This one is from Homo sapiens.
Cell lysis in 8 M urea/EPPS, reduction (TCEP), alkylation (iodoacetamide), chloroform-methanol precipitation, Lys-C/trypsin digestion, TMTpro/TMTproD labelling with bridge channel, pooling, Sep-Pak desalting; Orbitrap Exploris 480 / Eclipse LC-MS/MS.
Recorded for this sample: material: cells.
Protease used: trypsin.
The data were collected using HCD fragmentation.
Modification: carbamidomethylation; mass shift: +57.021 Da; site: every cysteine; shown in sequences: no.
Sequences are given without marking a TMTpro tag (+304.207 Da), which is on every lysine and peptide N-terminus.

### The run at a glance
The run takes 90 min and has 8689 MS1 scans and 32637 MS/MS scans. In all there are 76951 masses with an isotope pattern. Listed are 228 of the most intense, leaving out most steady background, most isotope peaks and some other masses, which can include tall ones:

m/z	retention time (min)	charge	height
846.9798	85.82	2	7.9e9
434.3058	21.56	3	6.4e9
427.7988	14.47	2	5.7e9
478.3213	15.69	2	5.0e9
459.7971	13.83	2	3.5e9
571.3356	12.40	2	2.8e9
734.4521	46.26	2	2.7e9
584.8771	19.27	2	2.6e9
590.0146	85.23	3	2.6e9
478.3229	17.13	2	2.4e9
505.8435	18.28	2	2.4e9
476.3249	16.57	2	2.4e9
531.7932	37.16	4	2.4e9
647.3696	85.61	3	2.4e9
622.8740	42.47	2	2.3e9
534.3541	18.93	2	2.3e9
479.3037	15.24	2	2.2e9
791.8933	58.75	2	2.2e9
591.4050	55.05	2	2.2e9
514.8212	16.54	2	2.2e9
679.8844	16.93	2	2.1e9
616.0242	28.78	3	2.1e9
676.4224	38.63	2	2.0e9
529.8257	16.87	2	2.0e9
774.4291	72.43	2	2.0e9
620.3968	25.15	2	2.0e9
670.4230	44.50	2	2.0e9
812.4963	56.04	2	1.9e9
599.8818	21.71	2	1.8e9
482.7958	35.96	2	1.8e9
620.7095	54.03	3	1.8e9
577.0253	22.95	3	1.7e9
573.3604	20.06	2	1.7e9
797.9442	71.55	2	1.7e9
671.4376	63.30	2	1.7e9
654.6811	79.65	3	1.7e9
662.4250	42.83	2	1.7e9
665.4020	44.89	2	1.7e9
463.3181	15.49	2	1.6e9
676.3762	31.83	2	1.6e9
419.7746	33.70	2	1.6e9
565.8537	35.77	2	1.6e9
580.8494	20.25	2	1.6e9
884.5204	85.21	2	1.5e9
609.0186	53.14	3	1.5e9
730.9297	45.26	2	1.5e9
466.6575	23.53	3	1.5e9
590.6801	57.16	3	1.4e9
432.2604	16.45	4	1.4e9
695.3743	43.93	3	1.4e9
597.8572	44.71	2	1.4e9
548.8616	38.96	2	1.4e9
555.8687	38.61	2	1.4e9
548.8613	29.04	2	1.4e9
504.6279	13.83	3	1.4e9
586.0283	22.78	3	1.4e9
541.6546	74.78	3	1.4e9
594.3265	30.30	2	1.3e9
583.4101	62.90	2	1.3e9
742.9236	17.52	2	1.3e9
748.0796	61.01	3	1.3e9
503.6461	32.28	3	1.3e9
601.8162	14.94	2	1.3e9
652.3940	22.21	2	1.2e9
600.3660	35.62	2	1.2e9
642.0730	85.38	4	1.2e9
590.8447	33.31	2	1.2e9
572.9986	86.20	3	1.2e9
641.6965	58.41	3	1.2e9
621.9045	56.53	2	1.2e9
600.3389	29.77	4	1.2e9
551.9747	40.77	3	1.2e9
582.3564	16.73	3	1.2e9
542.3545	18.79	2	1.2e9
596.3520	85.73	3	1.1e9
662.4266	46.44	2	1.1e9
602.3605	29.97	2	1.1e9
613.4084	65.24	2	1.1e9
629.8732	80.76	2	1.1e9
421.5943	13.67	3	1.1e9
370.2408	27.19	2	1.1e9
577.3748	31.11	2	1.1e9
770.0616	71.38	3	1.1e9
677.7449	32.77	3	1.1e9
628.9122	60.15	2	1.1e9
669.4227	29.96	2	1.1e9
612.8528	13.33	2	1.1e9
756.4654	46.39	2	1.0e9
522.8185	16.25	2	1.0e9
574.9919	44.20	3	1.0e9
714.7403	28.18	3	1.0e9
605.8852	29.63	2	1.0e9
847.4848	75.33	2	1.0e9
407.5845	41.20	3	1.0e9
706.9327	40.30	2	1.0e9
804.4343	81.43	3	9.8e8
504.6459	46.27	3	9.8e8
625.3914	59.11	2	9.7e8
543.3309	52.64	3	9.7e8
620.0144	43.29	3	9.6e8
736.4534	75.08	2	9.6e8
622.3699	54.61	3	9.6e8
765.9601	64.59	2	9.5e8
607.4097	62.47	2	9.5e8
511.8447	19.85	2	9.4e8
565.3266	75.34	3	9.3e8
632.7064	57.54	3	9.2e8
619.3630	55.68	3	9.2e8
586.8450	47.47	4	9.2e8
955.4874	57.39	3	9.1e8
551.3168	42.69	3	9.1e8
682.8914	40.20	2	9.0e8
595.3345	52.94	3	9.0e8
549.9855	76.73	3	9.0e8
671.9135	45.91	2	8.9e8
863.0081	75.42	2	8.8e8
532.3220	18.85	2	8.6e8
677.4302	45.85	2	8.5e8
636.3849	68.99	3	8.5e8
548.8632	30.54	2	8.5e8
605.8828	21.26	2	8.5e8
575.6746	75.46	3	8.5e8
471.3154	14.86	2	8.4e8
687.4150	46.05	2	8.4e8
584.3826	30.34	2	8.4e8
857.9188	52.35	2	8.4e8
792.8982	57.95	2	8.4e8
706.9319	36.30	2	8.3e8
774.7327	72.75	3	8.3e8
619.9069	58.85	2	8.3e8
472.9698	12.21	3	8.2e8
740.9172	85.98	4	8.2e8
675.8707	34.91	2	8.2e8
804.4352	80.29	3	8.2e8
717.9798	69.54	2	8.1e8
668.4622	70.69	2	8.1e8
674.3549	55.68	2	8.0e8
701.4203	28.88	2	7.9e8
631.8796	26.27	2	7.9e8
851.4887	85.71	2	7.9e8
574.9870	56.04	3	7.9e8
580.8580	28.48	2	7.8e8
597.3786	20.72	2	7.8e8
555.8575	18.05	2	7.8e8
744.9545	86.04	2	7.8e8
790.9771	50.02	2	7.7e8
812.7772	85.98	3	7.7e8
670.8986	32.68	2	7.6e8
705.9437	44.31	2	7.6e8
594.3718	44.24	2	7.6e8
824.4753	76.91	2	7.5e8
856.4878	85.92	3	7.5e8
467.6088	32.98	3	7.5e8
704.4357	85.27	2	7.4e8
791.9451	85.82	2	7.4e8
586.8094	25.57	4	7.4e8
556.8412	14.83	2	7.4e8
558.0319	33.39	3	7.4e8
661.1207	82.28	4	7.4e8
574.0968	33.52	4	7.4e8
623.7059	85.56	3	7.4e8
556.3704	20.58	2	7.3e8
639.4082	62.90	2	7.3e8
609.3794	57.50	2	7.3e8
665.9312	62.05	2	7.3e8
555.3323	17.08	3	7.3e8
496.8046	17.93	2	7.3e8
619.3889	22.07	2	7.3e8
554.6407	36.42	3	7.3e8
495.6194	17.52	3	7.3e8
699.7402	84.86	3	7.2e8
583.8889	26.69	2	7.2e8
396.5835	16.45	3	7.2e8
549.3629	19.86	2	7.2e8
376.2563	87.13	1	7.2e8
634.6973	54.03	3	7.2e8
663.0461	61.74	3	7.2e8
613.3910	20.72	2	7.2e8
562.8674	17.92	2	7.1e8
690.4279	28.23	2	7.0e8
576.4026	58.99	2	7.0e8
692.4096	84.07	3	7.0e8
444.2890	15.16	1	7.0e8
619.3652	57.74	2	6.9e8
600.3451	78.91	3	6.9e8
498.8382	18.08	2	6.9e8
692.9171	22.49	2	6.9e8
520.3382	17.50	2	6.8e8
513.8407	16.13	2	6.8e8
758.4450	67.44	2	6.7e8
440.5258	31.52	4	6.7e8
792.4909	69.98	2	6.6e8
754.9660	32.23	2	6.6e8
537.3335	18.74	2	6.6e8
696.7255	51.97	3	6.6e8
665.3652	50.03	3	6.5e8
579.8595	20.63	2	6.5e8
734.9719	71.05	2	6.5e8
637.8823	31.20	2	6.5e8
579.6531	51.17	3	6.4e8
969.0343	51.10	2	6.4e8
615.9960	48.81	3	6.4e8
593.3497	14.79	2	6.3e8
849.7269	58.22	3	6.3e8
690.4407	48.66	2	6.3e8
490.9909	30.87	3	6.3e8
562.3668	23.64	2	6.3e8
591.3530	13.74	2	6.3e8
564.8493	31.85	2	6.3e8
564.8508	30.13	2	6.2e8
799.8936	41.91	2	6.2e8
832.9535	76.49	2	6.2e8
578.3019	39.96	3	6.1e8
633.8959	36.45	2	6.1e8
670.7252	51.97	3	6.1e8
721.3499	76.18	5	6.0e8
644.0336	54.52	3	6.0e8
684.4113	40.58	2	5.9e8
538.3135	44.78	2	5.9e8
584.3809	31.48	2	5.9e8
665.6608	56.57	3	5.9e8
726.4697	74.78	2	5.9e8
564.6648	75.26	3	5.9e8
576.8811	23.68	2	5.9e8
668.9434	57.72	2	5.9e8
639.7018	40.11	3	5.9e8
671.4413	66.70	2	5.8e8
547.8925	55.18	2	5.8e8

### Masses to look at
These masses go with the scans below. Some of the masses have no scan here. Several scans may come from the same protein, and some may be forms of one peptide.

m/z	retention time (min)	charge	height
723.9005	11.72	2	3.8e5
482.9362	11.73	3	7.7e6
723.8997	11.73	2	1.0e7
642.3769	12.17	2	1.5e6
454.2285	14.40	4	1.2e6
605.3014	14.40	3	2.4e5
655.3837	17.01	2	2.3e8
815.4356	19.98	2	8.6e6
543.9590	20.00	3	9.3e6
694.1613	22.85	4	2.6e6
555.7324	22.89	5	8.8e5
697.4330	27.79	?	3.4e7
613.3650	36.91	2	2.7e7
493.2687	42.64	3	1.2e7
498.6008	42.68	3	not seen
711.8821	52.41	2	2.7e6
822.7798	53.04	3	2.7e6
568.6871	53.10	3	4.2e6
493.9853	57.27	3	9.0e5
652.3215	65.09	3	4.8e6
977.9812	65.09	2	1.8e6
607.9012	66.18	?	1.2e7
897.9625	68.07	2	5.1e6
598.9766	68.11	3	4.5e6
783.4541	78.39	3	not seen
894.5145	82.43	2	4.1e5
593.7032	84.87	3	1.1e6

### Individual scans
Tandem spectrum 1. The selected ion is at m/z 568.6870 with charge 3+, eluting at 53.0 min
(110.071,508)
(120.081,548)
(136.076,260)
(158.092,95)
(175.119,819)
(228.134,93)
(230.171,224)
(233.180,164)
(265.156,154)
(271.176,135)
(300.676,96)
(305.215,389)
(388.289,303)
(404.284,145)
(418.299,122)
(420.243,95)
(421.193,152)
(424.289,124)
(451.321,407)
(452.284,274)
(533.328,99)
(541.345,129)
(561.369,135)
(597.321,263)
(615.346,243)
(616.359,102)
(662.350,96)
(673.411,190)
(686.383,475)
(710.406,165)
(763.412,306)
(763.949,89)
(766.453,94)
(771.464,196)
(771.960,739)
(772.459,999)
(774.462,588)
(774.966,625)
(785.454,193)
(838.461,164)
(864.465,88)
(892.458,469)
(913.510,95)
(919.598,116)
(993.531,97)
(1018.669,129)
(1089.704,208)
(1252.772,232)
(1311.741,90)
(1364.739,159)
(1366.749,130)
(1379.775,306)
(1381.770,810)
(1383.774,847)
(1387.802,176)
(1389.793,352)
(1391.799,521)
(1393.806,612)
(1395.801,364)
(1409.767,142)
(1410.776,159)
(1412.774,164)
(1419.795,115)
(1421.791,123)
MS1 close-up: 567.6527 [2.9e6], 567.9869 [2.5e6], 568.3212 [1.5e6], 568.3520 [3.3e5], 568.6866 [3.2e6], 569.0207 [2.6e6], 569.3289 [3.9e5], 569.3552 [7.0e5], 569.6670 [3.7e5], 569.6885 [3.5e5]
Shortlist:
  FYAVQKLAR	very strong
Identified fragments: 120.081 Imm-F, 136.076 Imm-Y, 158.092 y1-NH3, 175.119 y1, 305.215 cleaved tag, 424.289 a1, 452.284 b1, 615.346 b2, 673.411 b6 2+, 686.383 b3, 785.454 b4, 913.510 b5, 919.598 y5, 1018.669 y6, 1089.704 y7, 1252.772 y8

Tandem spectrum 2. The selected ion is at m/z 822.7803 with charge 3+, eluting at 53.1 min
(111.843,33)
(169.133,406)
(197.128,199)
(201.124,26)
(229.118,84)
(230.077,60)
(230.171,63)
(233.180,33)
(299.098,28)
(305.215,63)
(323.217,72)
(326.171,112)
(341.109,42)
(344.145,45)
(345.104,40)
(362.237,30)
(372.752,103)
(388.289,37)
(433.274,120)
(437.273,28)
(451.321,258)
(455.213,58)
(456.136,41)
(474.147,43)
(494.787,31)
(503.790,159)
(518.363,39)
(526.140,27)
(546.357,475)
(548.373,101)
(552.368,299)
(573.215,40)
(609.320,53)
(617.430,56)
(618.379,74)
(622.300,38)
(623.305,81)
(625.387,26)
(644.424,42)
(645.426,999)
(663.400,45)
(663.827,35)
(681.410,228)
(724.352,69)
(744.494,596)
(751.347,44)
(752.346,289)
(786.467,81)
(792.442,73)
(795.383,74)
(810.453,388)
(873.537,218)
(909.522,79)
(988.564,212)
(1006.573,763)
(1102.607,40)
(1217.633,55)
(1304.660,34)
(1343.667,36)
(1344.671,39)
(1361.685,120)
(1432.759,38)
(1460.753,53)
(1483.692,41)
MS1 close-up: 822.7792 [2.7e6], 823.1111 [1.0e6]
Shortlist:
  GALVVEDNDSGVPVEETK	very strong
Identified fragments: 169.133 int. VP-CO, 197.128 int. VP, 201.124 int. VE-CO, 229.118 int. VE, 230.077 int. DN, 305.215 cleaved tag, 326.171 int. PVE, 344.145 int. VED, 345.104 int. DND, 362.237 b1, 433.274 b2, 451.321 y1, 455.213 int. PVEE, 474.147 int. EDND, 494.787 y6-H2O 2+, 503.790 y6 2+, 518.363 a3, 546.357 b3, 552.368 y2, 617.430 a4, 645.426 b4, 663.400 y3-H2O, 681.410 y3, 744.494 b5, 792.442 y4-H2O, 810.453 y4, 873.537 b6, 909.522 y5, 988.564 b7, 1006.573 y6, 1102.607 b8, 1217.633 b9, 1304.660 b10, 1343.667 b11-H2O, 1344.671 b11-NH3, 1361.685 b11, 1432.759 a12, 1460.753 b12

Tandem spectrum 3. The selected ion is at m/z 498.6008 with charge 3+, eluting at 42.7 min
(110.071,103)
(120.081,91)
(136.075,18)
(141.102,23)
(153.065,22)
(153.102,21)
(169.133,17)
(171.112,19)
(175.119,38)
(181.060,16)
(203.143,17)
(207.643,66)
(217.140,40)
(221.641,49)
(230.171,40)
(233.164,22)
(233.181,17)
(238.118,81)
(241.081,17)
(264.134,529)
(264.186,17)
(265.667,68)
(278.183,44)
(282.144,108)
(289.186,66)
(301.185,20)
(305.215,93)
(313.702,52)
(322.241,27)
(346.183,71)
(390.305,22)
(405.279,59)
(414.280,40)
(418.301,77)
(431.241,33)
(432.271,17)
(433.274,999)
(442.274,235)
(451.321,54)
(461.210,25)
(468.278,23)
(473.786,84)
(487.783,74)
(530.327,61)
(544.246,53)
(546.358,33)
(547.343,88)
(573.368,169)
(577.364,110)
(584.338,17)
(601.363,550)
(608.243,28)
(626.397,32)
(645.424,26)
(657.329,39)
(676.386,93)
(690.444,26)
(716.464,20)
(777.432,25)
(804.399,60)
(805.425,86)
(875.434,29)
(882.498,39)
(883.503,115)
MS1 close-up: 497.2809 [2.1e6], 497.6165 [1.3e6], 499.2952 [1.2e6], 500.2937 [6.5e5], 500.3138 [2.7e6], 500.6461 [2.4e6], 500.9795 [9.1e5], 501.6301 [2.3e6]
Shortlist:
  HIAFIM[Oxidation]DGNR	very strong
Identified fragments: 110.071 Imm-H, 120.081 Imm-F, 175.119 y1, 221.641 b1 2+, 278.183 b2 2+, 305.215 cleaved tag, 313.702 b3 2+, 346.183 y3, 414.280 a1, 442.274 b1, 461.210 y4, 544.246 y5-CH4SO, 608.243 y5, 626.397 b3, 657.329 y6-CH4SO, 804.399 y7-CH4SO, 875.434 y8-CH4SO

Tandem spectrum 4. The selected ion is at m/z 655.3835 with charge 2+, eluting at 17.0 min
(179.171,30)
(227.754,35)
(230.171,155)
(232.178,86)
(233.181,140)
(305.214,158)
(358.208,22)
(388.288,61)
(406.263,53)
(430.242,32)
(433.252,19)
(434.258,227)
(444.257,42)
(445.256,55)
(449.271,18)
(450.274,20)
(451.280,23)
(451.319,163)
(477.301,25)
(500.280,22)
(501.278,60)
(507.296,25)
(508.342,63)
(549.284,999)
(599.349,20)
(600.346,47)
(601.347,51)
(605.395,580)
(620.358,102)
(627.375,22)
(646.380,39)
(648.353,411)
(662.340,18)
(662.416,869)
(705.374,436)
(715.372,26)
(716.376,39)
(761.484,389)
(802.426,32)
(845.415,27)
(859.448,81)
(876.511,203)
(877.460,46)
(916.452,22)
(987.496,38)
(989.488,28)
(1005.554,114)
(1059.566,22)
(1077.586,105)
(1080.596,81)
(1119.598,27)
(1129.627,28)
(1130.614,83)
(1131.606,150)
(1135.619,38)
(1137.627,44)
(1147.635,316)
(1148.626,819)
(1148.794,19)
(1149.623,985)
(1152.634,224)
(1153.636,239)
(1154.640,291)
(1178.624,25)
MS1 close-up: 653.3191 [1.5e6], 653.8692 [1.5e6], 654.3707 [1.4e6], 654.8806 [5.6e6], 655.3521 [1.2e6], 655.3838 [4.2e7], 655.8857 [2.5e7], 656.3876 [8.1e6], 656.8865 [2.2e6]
Shortlist:
  EDVGPGK	very strong
Identified fragments: 305.214 cleaved tag, 406.263 a1, 430.242 y6-NH3 2+, 434.258 b1, 451.319 y1, 508.342 y2, 549.284 b2, 605.395 y3, 620.358 a3, 646.380 precursor-H2O 2+, 648.353 b3, 662.416 y4, 705.374 b4, 761.484 y5, 802.426 b5, 859.448 b6, 876.511 y6

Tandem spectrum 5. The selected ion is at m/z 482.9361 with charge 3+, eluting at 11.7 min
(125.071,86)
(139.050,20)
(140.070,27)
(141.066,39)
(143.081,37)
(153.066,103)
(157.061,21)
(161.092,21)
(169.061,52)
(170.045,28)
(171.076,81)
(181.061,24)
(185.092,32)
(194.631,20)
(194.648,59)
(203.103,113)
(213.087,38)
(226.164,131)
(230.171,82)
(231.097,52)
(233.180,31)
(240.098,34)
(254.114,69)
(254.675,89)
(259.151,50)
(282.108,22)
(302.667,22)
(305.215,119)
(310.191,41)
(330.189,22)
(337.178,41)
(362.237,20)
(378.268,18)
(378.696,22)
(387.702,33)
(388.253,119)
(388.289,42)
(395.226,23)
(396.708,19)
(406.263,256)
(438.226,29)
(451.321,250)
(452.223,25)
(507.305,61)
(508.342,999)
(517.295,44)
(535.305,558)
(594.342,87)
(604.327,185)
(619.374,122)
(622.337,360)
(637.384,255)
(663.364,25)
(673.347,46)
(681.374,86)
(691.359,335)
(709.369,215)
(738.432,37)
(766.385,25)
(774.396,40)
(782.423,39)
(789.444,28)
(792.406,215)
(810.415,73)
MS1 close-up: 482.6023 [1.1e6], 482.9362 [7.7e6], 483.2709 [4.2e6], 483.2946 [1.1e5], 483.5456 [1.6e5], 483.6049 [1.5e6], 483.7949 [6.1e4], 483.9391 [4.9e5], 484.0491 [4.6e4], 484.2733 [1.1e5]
Shortlist:
  TESSTEGK	very strong
Identified fragments: 203.103 int. TE-CO, 213.087 int. TE-H2O, 226.164 y1 2+, 231.097 int. TE, 254.675 y2 2+, 305.215 cleaved tag, 310.191 y3-H2O 2+, 378.268 a1, 406.263 b1, 451.321 y1, 508.342 y2, 517.295 b2-H2O, 535.305 b2, 594.342 a3, 604.327 b3-H2O, 619.374 y3-H2O, 622.337 b3, 637.384 y3, 681.374 a4, 691.359 b4-H2O, 709.369 b4, 738.432 y4, 782.423 a5, 792.406 b5-H2O, 810.415 b5

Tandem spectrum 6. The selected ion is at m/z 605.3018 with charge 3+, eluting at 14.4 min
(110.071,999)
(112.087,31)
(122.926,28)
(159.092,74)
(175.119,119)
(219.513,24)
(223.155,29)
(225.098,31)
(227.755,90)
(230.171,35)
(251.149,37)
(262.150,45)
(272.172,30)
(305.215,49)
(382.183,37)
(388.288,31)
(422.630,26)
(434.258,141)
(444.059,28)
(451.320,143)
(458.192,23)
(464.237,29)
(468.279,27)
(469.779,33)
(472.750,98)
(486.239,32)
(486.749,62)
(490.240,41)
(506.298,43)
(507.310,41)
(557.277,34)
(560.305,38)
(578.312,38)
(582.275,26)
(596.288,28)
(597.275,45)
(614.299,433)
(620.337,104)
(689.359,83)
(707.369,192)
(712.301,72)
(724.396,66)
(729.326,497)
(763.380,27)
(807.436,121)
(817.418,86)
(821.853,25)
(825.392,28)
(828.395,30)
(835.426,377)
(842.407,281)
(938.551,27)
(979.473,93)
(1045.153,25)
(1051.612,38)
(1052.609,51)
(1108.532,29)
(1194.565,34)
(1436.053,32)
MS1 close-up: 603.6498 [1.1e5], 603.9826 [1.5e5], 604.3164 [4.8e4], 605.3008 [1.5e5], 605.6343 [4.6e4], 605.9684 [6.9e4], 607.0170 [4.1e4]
Shortlist:
  EWSQHIN[Deamidated]GASHSR	very strong
Identified fragments: 110.071 Imm-H, 112.087 Imm-R-NH3, 159.092 Imm-W, 175.119 y1, 223.155 int. HI-CO, 225.098 int. SH, 251.149 int. HI, 262.150 y2, 305.215 cleaved tag, 382.183 y3-NH3, 434.258 b1, 486.239 y4, 486.749 b5 2+, 490.240 y9 2+, 557.277 y5, 596.288 y6-H2O, 597.275 y6-NH3, 614.299 y6, 620.337 b2, 689.359 b3-H2O, 707.369 b3, 712.301 y7-NH3, 729.326 y7, 807.436 a4, 817.418 b4-H2O, 825.392 y8-NH3, 835.426 b4, 842.407 y8, 979.473 y9, 1194.565 y11

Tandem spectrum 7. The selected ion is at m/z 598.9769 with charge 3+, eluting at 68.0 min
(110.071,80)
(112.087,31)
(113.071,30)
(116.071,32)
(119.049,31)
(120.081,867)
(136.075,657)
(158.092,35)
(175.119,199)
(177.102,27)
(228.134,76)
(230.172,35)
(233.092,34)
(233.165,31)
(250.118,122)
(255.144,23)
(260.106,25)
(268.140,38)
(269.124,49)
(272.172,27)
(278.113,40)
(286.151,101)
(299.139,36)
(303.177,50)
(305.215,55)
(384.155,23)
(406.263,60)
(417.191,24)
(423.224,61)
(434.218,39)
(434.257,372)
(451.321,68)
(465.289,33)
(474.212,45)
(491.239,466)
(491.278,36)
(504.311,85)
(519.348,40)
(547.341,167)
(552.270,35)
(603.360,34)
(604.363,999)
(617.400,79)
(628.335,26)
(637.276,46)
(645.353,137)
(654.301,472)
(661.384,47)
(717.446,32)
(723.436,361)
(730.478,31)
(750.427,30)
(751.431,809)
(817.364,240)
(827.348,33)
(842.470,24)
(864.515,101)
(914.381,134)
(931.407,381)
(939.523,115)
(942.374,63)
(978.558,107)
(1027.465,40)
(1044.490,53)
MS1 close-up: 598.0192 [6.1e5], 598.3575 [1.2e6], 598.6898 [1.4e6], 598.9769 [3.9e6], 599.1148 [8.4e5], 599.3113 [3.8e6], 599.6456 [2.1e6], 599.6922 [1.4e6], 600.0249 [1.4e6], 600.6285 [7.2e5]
Shortlist:
  EIGFINYYGMQR	very strong
Identified fragments: 112.087 Imm-R-NH3, 120.081 Imm-F, 136.075 Imm-Y, 158.092 y1-NH3, 175.119 y1, 228.134 int. IN, 250.118 int. NY-CO, 260.106 int. MQ, 278.113 int. NY, 286.151 y2-NH3, 303.177 y2, 305.215 cleaved tag, 384.155 int. YYG, 406.263 a1, 417.191 y3-NH3, 434.218 y3, 434.257 b1, 474.212 y4-NH3, 491.239 y4, 519.348 a2, 547.341 b2, 604.363 b3, 637.276 y5-NH3, 654.301 y5, 723.436 a4, 751.431 b4, 817.364 y6, 864.515 b5, 914.381 y7-NH3, 931.407 y7, 978.558 b6, 1027.465 y8-NH3, 1044.490 y8

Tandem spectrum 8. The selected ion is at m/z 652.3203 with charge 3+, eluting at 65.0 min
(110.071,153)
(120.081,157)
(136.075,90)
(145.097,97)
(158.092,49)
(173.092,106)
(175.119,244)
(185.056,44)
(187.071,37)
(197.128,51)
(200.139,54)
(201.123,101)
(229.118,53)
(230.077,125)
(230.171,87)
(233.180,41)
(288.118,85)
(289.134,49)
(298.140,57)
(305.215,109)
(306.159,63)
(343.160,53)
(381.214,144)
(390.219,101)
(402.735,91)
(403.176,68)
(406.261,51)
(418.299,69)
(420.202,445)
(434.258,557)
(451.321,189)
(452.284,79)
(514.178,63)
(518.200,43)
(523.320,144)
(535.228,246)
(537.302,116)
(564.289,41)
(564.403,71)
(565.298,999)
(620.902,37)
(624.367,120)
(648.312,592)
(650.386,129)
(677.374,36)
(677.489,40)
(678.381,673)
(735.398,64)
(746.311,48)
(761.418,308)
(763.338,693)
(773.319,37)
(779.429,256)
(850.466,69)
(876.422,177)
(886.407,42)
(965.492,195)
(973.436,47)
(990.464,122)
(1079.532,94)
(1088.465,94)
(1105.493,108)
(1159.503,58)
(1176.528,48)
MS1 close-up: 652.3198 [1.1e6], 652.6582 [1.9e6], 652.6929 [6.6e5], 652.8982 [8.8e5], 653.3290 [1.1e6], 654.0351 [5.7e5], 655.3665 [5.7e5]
Shortlist:
  EMLTADNLDIDNMR	very strong
Identified fragments: 145.097 int. TA-CO, 158.092 y1-NH3, 173.092 int. TA, 175.119 y1, 187.071 int. AD, 201.123 int. LD-CO, 229.118 int. LD, 230.077 int. DN, 288.118 int. TAD, 289.134 y2-NH3, 305.215 cleaved tag, 306.159 y2, 343.160 int. DNL, 403.176 y3-NH3, 406.261 a1, 420.202 y3, 434.258 b1, 518.200 y4-NH3, 535.228 y4, 537.302 a2, 565.298 b2, 648.312 y5, 650.386 a3, 678.381 b3, 746.311 y6-NH3, 761.418 b4-H2O, 763.338 y6, 779.429 b4, 850.466 b5, 876.422 y7, 965.492 b6, 973.436 y8-NH3, 990.464 y8, 1079.532 b7, 1088.465 y9-NH3, 1105.493 y9, 1159.503 y10-NH3, 1176.528 y10

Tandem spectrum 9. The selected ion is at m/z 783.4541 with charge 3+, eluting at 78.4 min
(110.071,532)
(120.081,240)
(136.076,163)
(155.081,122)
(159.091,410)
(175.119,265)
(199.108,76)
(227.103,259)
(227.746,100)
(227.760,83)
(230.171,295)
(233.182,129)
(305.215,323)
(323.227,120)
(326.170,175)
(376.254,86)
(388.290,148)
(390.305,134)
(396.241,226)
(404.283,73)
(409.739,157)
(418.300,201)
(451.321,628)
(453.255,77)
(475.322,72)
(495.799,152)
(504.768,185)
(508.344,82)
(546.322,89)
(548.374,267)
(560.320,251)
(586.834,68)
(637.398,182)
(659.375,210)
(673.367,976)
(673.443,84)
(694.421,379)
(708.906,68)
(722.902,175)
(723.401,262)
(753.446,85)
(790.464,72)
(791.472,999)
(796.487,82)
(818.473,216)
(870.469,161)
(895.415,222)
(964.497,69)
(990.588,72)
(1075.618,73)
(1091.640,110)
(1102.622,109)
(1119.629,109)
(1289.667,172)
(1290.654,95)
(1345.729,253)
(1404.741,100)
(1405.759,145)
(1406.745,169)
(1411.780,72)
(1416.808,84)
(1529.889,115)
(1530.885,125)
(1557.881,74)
Shortlist:
  RELDSITPEVLPGWK	very strong
Identified fragments: 155.081 int. PG, 159.091 Imm-W, 199.108 int. TP, 227.103 int. PE, 305.215 cleaved tag, 326.170 int. PEV, 396.241 y4 2+, 409.739 b4 2+, 451.321 y1, 453.255 b5 2+, 560.320 b7 2+, 637.398 y2, 673.367 b9 2+, 694.421 y3, 722.902 b10 2+, 723.401 b10 2+ iso1, 791.472 y4, 818.473 b4, 1091.640 a7, 1119.629 b7, 1345.729 b9, 1529.889 a11, 1530.885 y11, 1557.881 b11

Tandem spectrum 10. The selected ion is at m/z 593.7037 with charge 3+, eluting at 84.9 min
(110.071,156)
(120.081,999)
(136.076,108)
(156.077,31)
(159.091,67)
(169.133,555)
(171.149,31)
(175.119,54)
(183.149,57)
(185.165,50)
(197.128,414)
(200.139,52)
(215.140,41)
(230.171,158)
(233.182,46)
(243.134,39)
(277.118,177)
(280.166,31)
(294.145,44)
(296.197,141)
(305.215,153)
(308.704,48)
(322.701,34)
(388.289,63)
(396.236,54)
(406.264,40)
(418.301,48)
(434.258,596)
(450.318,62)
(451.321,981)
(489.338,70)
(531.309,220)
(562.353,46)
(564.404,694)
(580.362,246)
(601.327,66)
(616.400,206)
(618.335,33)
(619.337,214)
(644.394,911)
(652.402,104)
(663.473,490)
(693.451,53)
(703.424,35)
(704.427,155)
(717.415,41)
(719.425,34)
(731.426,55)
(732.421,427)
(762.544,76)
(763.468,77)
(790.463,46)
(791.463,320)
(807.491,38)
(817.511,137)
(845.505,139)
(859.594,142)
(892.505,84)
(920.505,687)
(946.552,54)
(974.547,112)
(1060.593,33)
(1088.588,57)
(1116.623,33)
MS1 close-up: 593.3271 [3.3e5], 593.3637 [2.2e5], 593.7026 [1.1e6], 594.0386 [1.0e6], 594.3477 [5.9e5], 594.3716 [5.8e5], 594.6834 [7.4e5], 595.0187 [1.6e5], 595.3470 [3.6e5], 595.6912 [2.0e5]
Shortlist:
  EPIFEPVVLK	very strong
Identified fragments: 120.081 Imm-F, 169.133 int. PV-CO, 197.128 int. PV, 277.118 int. FE, 296.197 int. PVV, 305.215 cleaved tag, 406.264 a1, 434.258 b1, 451.321 y1, 531.309 b2, 564.404 y2, 616.400 a3, 644.394 b3, 663.473 y3, 762.544 y4, 763.468 a4, 791.463 b4, 859.594 y5, 892.505 a5, 920.505 b5, 1116.623 b7

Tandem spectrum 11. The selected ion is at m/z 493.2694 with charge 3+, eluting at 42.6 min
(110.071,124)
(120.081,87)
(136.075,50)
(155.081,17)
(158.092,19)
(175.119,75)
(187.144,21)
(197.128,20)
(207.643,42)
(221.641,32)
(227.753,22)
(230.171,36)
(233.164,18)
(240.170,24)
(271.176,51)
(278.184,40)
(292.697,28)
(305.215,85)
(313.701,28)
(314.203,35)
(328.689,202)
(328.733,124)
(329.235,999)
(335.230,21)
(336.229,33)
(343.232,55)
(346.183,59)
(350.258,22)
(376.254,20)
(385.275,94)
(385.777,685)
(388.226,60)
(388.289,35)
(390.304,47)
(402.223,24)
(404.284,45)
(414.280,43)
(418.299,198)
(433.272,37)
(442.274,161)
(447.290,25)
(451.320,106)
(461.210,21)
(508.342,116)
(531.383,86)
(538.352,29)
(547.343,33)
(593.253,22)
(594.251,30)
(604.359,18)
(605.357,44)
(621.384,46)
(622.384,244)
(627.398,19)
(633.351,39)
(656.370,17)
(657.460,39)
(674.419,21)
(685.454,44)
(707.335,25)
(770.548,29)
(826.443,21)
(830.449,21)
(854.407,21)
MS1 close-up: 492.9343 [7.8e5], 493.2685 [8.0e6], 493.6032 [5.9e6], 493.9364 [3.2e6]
Compared with scan 3, this peptide measures about 15.99 Da lighter. The peaks in common include that scan's b1, b1 2+, b2 2+, b3 2+, y1, y3 and y4.
Shortlist:
  HIAFIMDGNR	strong
Identified fragments: 110.071 Imm-H, 120.081 Imm-F, 158.092 y1-NH3, 175.119 y1, 221.641 b1 2+, 278.184 b2 2+, 305.215 cleaved tag, 313.701 b3 2+, 346.183 y3, 414.280 a1, 442.274 b1, 461.210 y4

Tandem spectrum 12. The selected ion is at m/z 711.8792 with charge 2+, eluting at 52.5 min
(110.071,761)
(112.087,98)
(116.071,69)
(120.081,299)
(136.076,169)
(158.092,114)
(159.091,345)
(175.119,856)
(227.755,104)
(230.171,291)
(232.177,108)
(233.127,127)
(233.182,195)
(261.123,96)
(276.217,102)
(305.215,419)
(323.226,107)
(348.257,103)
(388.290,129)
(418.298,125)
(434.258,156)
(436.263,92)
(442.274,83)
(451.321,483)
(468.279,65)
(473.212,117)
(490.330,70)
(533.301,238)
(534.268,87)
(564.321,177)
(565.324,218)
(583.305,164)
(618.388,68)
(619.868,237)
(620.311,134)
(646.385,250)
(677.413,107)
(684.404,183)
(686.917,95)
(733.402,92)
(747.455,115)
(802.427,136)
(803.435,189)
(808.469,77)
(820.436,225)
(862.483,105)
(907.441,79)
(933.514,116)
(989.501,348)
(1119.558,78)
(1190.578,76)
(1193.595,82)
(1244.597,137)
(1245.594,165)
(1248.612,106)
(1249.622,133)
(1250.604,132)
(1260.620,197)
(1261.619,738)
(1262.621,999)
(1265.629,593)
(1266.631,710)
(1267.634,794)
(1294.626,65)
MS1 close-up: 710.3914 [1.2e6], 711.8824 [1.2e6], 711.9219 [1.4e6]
Shortlist:
  EGELSLWER	very strong
Identified fragments: 112.087 Imm-R-NH3, 158.092 y1-NH3, 159.091 Imm-W, 175.119 y1, 305.215 cleaved tag, 434.258 b1, 473.212 y3-NH3, 620.311 b3, 733.402 b4, 802.427 b5-H2O, 803.435 y6, 820.436 b5, 933.514 b6, 989.501 y8

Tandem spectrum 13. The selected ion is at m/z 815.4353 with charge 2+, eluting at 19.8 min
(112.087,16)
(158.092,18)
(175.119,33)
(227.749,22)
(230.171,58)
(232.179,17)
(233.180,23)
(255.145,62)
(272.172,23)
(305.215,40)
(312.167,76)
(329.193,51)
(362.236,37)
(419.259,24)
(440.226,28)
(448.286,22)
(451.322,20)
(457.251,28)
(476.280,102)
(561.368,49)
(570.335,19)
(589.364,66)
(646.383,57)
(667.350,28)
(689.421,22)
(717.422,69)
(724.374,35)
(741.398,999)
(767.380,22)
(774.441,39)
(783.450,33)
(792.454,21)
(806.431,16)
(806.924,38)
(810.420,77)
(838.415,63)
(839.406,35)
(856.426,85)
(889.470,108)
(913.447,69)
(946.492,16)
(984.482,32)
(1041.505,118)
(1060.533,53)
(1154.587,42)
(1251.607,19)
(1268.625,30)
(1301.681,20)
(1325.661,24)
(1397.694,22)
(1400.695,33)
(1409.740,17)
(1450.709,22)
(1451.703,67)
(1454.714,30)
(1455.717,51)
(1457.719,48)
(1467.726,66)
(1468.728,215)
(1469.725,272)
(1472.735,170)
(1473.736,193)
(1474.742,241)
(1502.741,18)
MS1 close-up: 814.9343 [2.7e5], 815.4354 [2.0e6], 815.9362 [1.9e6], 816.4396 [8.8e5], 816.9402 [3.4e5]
Shortlist:
  GNLGAGN[Deamidated]GNLQGPR	very strong
Identified fragments: 112.087 Imm-R-NH3, 158.092 y1-NH3, 175.119 y1, 255.145 y2-NH3, 272.172 y2, 305.215 cleaved tag, 312.167 y3-NH3, 329.193 y3, 362.236 b1, 440.226 y4-NH3, 448.286 a2, 457.251 y4, 476.280 b2, 561.368 a3, 570.335 y5, 589.364 b3, 646.383 b4, 667.350 y6-NH3, 689.421 a5, 717.422 b5, 724.374 y7-NH3, 741.398 y7, 774.441 b6, 806.431 precursor-H2O 2+, 806.924 precursor-NH3 2+, 839.406 y8-NH3, 856.426 y8, 889.470 b7, 913.447 y9, 946.492 b8, 984.482 y10, 1041.505 y11, 1060.533 b9, 1154.587 y12, 1251.607 y13-NH3, 1268.625 y13, 1301.681 b11

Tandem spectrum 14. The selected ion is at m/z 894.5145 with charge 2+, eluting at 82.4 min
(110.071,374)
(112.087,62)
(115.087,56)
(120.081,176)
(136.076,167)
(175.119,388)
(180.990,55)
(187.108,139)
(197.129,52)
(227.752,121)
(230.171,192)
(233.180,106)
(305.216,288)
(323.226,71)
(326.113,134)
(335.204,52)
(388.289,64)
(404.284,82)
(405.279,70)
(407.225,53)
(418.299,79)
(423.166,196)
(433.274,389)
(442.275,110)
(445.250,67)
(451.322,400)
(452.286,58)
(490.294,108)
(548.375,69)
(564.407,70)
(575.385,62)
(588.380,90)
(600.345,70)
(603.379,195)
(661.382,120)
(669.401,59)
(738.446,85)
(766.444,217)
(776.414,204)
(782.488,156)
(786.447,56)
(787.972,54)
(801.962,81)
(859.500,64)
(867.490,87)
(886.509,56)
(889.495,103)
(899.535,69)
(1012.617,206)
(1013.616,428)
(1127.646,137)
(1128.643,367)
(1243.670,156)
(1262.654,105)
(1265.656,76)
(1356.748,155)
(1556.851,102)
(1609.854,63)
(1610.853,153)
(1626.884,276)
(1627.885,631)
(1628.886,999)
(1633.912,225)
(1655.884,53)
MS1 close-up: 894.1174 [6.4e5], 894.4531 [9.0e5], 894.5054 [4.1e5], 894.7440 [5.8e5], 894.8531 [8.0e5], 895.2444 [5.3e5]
Shortlist:
  QIDDILSVASVRPA	very strong
Identified fragments: 112.087 Imm-R-NH3, 187.108 y2, 305.216 cleaved tag, 405.279 a1, 433.274 b1, 442.275 y4, 600.345 y6, 661.382 b3, 776.414 b4, 786.447 y8, 889.495 b5, 899.535 y9, 1012.617 y10, 1127.646 y11

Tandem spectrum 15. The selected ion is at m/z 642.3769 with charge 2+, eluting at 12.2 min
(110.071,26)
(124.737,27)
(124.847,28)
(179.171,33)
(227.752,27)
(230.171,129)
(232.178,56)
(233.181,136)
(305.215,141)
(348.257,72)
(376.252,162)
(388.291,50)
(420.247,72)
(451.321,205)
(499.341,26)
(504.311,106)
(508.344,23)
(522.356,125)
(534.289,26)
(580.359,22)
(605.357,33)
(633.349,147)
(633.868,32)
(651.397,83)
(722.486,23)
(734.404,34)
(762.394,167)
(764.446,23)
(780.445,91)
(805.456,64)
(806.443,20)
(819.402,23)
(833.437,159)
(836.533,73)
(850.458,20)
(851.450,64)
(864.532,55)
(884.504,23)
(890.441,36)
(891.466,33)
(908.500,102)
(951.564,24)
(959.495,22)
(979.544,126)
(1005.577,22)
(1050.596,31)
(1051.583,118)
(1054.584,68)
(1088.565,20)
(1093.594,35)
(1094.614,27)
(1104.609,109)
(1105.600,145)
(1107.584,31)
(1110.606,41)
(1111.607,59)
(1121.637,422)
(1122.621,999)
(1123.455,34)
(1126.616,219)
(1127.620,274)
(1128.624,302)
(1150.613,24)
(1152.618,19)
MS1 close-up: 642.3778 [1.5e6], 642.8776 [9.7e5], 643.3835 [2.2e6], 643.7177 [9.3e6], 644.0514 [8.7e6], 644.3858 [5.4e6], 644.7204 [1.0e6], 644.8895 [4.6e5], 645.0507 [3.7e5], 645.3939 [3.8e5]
Shortlist:
  AAGEEAK	strong
Identified fragments: 305.215 cleaved tag, 348.257 a1, 376.252 b1, 451.321 y1, 504.311 b3, 522.356 y2, 605.357 a4, 633.349 b4, 633.868 precursor-NH3 2+, 651.397 y3, 734.404 a5, 762.394 b5, 780.445 y4, 833.437 b6, 891.466 y6-NH3, 908.500 y6

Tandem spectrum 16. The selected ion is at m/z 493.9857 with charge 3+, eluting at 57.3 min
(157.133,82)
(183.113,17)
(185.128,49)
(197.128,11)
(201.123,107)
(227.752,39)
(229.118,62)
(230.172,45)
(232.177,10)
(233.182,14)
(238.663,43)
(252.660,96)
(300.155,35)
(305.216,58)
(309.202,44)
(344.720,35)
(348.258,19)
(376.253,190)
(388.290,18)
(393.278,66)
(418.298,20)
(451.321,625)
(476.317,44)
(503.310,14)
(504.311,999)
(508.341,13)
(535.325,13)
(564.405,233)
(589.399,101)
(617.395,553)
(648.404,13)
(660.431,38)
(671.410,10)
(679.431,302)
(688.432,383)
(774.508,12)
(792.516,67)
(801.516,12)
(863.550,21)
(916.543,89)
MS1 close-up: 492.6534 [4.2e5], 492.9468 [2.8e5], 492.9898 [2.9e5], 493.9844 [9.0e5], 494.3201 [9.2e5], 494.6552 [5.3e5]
Shortlist:
  AQIAIDIK	very strong
Identified fragments: 157.133 int. IA-CO, 185.128 int. IA, 201.123 int. ID-CO, 229.118 int. ID, 300.155 int. AID, 305.216 cleaved tag, 348.258 a1, 376.253 b1, 451.321 y1, 476.317 a2, 504.311 b2, 564.405 y2, 589.399 a3, 617.395 b3, 671.410 b4-NH3, 679.431 y3, 688.432 b4, 774.508 y4-H2O, 792.516 y4, 801.516 b5, 863.550 y5, 916.543 b6

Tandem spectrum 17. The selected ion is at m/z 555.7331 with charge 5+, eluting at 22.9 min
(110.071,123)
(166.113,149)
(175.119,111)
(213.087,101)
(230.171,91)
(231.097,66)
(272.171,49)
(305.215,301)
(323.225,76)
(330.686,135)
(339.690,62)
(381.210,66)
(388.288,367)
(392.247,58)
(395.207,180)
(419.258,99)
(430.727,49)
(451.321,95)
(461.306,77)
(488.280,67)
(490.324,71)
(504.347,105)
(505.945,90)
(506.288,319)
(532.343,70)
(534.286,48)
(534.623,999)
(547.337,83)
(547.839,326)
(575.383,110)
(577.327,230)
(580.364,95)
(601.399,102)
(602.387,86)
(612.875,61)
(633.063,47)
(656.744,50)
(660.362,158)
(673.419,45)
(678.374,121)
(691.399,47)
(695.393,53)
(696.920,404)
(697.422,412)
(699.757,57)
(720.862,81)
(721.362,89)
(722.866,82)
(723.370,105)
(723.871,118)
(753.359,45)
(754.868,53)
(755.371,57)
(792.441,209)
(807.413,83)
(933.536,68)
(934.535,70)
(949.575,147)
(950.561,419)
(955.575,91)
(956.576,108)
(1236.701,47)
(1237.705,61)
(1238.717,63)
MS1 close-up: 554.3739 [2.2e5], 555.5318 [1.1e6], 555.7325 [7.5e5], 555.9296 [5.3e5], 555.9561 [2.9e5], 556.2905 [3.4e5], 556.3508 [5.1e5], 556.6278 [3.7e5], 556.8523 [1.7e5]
Shortlist:
  NSATEAAKPAKPDEK at M+1	very strong
Identified fragments: 305.215 cleaved tag, 419.258 b1, 451.321 y1, 488.280 b2-H2O, 506.288 b2, 575.383 int. AAK, 577.327 b3, 580.364 y2, 601.399 int. AKP, 612.875 y5 2+, 660.362 b4-H2O, 678.374 b4, 691.399 b8 2+, 695.393 y3, 696.920 y7 2+, 697.422 y7 2+ iso1, 792.441 y4, 807.413 b5

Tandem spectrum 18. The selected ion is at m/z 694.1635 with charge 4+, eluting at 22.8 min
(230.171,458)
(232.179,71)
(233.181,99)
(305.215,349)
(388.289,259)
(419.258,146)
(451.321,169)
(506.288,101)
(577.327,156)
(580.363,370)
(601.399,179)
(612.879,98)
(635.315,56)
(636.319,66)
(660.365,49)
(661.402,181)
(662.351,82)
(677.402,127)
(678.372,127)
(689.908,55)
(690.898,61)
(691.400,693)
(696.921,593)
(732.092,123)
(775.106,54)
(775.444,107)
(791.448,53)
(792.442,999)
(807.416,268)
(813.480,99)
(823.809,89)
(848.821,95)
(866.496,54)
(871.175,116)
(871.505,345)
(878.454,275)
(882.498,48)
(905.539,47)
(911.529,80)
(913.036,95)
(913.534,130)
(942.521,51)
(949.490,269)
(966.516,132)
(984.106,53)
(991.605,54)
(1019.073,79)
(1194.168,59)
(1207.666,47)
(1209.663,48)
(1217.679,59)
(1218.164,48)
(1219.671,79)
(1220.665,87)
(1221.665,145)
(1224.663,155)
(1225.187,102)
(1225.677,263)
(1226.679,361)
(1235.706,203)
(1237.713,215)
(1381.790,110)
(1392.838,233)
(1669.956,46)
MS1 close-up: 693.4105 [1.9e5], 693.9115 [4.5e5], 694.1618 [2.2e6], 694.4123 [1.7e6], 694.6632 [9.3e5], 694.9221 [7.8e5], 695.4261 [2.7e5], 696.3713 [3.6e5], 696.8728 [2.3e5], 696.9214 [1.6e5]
Shortlist:
  NSATEAAKPAKPDEK	very strong
Identified fragments: 305.215 cleaved tag, 419.258 b1, 451.321 y1, 506.288 b2, 577.327 b3, 580.363 y2, 601.399 int. AKP, 612.879 y5 2+, 660.365 b4-H2O, 661.402 b11 3+, 678.372 b4, 689.908 precursor-NH3 4+, 691.400 b8 2+, 696.921 y7 2+, 732.092 b13 3+, 775.106 b14 3+, 775.444 b10 2+, 792.442 y4, 807.416 b5, 813.480 int. PAKPD, 878.454 b6, 942.521 int. PAKPDE, 949.490 b7, 984.106 y10 2+, 991.605 b11 2+, 1381.790 b8, 1392.838 y7

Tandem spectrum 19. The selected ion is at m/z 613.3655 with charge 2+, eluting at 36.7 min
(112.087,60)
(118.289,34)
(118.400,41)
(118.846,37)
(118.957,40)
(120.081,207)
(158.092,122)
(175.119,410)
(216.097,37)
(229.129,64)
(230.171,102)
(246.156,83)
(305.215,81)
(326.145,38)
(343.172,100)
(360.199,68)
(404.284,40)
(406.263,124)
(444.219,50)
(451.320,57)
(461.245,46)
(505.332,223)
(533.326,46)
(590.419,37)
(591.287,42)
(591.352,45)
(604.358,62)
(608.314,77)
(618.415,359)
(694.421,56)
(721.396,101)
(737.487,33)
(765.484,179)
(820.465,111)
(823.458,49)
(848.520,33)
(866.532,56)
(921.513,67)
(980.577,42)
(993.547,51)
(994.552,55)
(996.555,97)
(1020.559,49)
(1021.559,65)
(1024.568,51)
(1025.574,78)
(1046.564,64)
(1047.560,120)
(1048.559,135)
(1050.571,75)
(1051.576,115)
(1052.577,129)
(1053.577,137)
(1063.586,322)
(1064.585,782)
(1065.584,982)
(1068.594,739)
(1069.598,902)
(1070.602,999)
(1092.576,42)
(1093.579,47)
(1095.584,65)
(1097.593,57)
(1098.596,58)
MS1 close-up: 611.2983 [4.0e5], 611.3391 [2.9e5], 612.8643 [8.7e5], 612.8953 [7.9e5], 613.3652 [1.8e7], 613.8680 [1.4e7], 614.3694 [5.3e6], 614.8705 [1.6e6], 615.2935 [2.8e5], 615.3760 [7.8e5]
Shortlist:
  TVLFTNAR	very strong
Identified fragments: 112.087 Imm-R-NH3, 120.081 Imm-F, 158.092 y1-NH3, 175.119 y1, 229.129 y2-NH3, 246.156 y2, 305.215 cleaved tag, 343.172 y3-NH3, 360.199 y3, 406.263 b1, 444.219 y4-NH3, 461.245 y4, 505.332 b2, 590.419 a3, 591.287 y5-NH3, 604.358 precursor-H2O 2+, 608.314 y5, 618.415 b3, 721.396 y6, 737.487 a4, 765.484 b4, 820.465 y7, 848.520 b5-H2O, 866.532 b5, 980.577 b6

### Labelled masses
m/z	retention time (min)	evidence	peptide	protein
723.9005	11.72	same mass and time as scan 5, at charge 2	TESSTEGK	MATR3
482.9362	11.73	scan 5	TESSTEGK	MATR3
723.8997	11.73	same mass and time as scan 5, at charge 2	TESSTEGK	MATR3
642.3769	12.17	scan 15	AAGEEAK	AUTS2
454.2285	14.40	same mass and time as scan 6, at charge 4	EWSQHIN[Deamidated]GASHSR	MATR3
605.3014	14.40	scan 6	EWSQHIN[Deamidated]GASHSR	MATR3
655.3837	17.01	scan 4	EDVGPGK	AKR1A1
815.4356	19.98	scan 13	GNLGAGN[Deamidated]GNLQGPR	MATR3
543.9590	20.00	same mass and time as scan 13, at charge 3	GNLGAGN[Deamidated]GNLQGPR	MATR3
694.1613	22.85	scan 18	NSATEAAKPAKPDEK	MTREX
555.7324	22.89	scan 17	NSATEAAKPAKPDEK at M+1	MTREX
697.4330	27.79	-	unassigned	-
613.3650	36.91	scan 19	TVLFTNAR	MTREX
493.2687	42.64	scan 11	HIAFIMDGNR	DHDDS
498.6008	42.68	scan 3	HIAFIM[Oxidation]DGNR	DHDDS
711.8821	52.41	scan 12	EGELSLWER	DHDDS
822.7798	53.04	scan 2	GALVVEDNDSGVPVEETK	PUS7
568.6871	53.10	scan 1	FYAVQKLAR	IMMT
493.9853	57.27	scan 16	AQIAIDIK	MTREX
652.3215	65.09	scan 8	EMLTADNLDIDNMR	PUS7
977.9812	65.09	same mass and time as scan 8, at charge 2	EMLTADNLDIDNMR	PUS7
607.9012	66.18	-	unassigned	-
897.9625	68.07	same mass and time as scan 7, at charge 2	EIGFINYYGMQR	PUS7
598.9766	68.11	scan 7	EIGFINYYGMQR	PUS7
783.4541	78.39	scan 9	RELDSITPEVLPGWK	IMMT
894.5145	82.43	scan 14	QIDDILSVASVRPA	AKR1A1
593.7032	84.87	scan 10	EPIFEPVVLK	AUTS2

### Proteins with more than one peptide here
- Scans 1 and 9: 2 peptides of MICOS complex subunit MIC60 (IMMT, Q16891). These scans cover residues 371-385 and 635-643 of its 758 residues.
- Scans 2, 7 and 8: 3 peptides of Pseudouridylate synthase 7 homolog (PUS7, Q96PZ0). These scans cover residues 14-31, 368-379 and 549-562 of its 661 residues.
- Scans 3, 11 and 12: 2 peptides of Dehydrodolichyl diphosphate synthase complex subunit DHDDS (DHDDS, Q86SQ9). These scans cover residues 6-14 and 28-37 of its 333 residues.
- Scans 4 and 14: 2 peptides of Aldo-keto reductase family 1 member A1 (AKR1A1, P14550). These scans cover residues 62-68 and 168-181 of its 325 residues.
- Scans 5, 6 and 13: 3 peptides of Matrin-3 (MATR3, P43243). These scans cover residues 305-317, 374-387 and 618-625 of its 847 residues.
- Scans 10 and 15: 2 peptides of Autism susceptibility gene 2 protein (AUTS2, Q8WXX7). These scans cover residues 287-296 and 928-934 of its 1259 residues.
- Scans 16, 17, 18 and 19: 3 peptides of Exosome RNA helicase MTR4 (MTREX, P42285). These scans cover residues 495-502, 709-723 and 826-833 of its 1042 residues.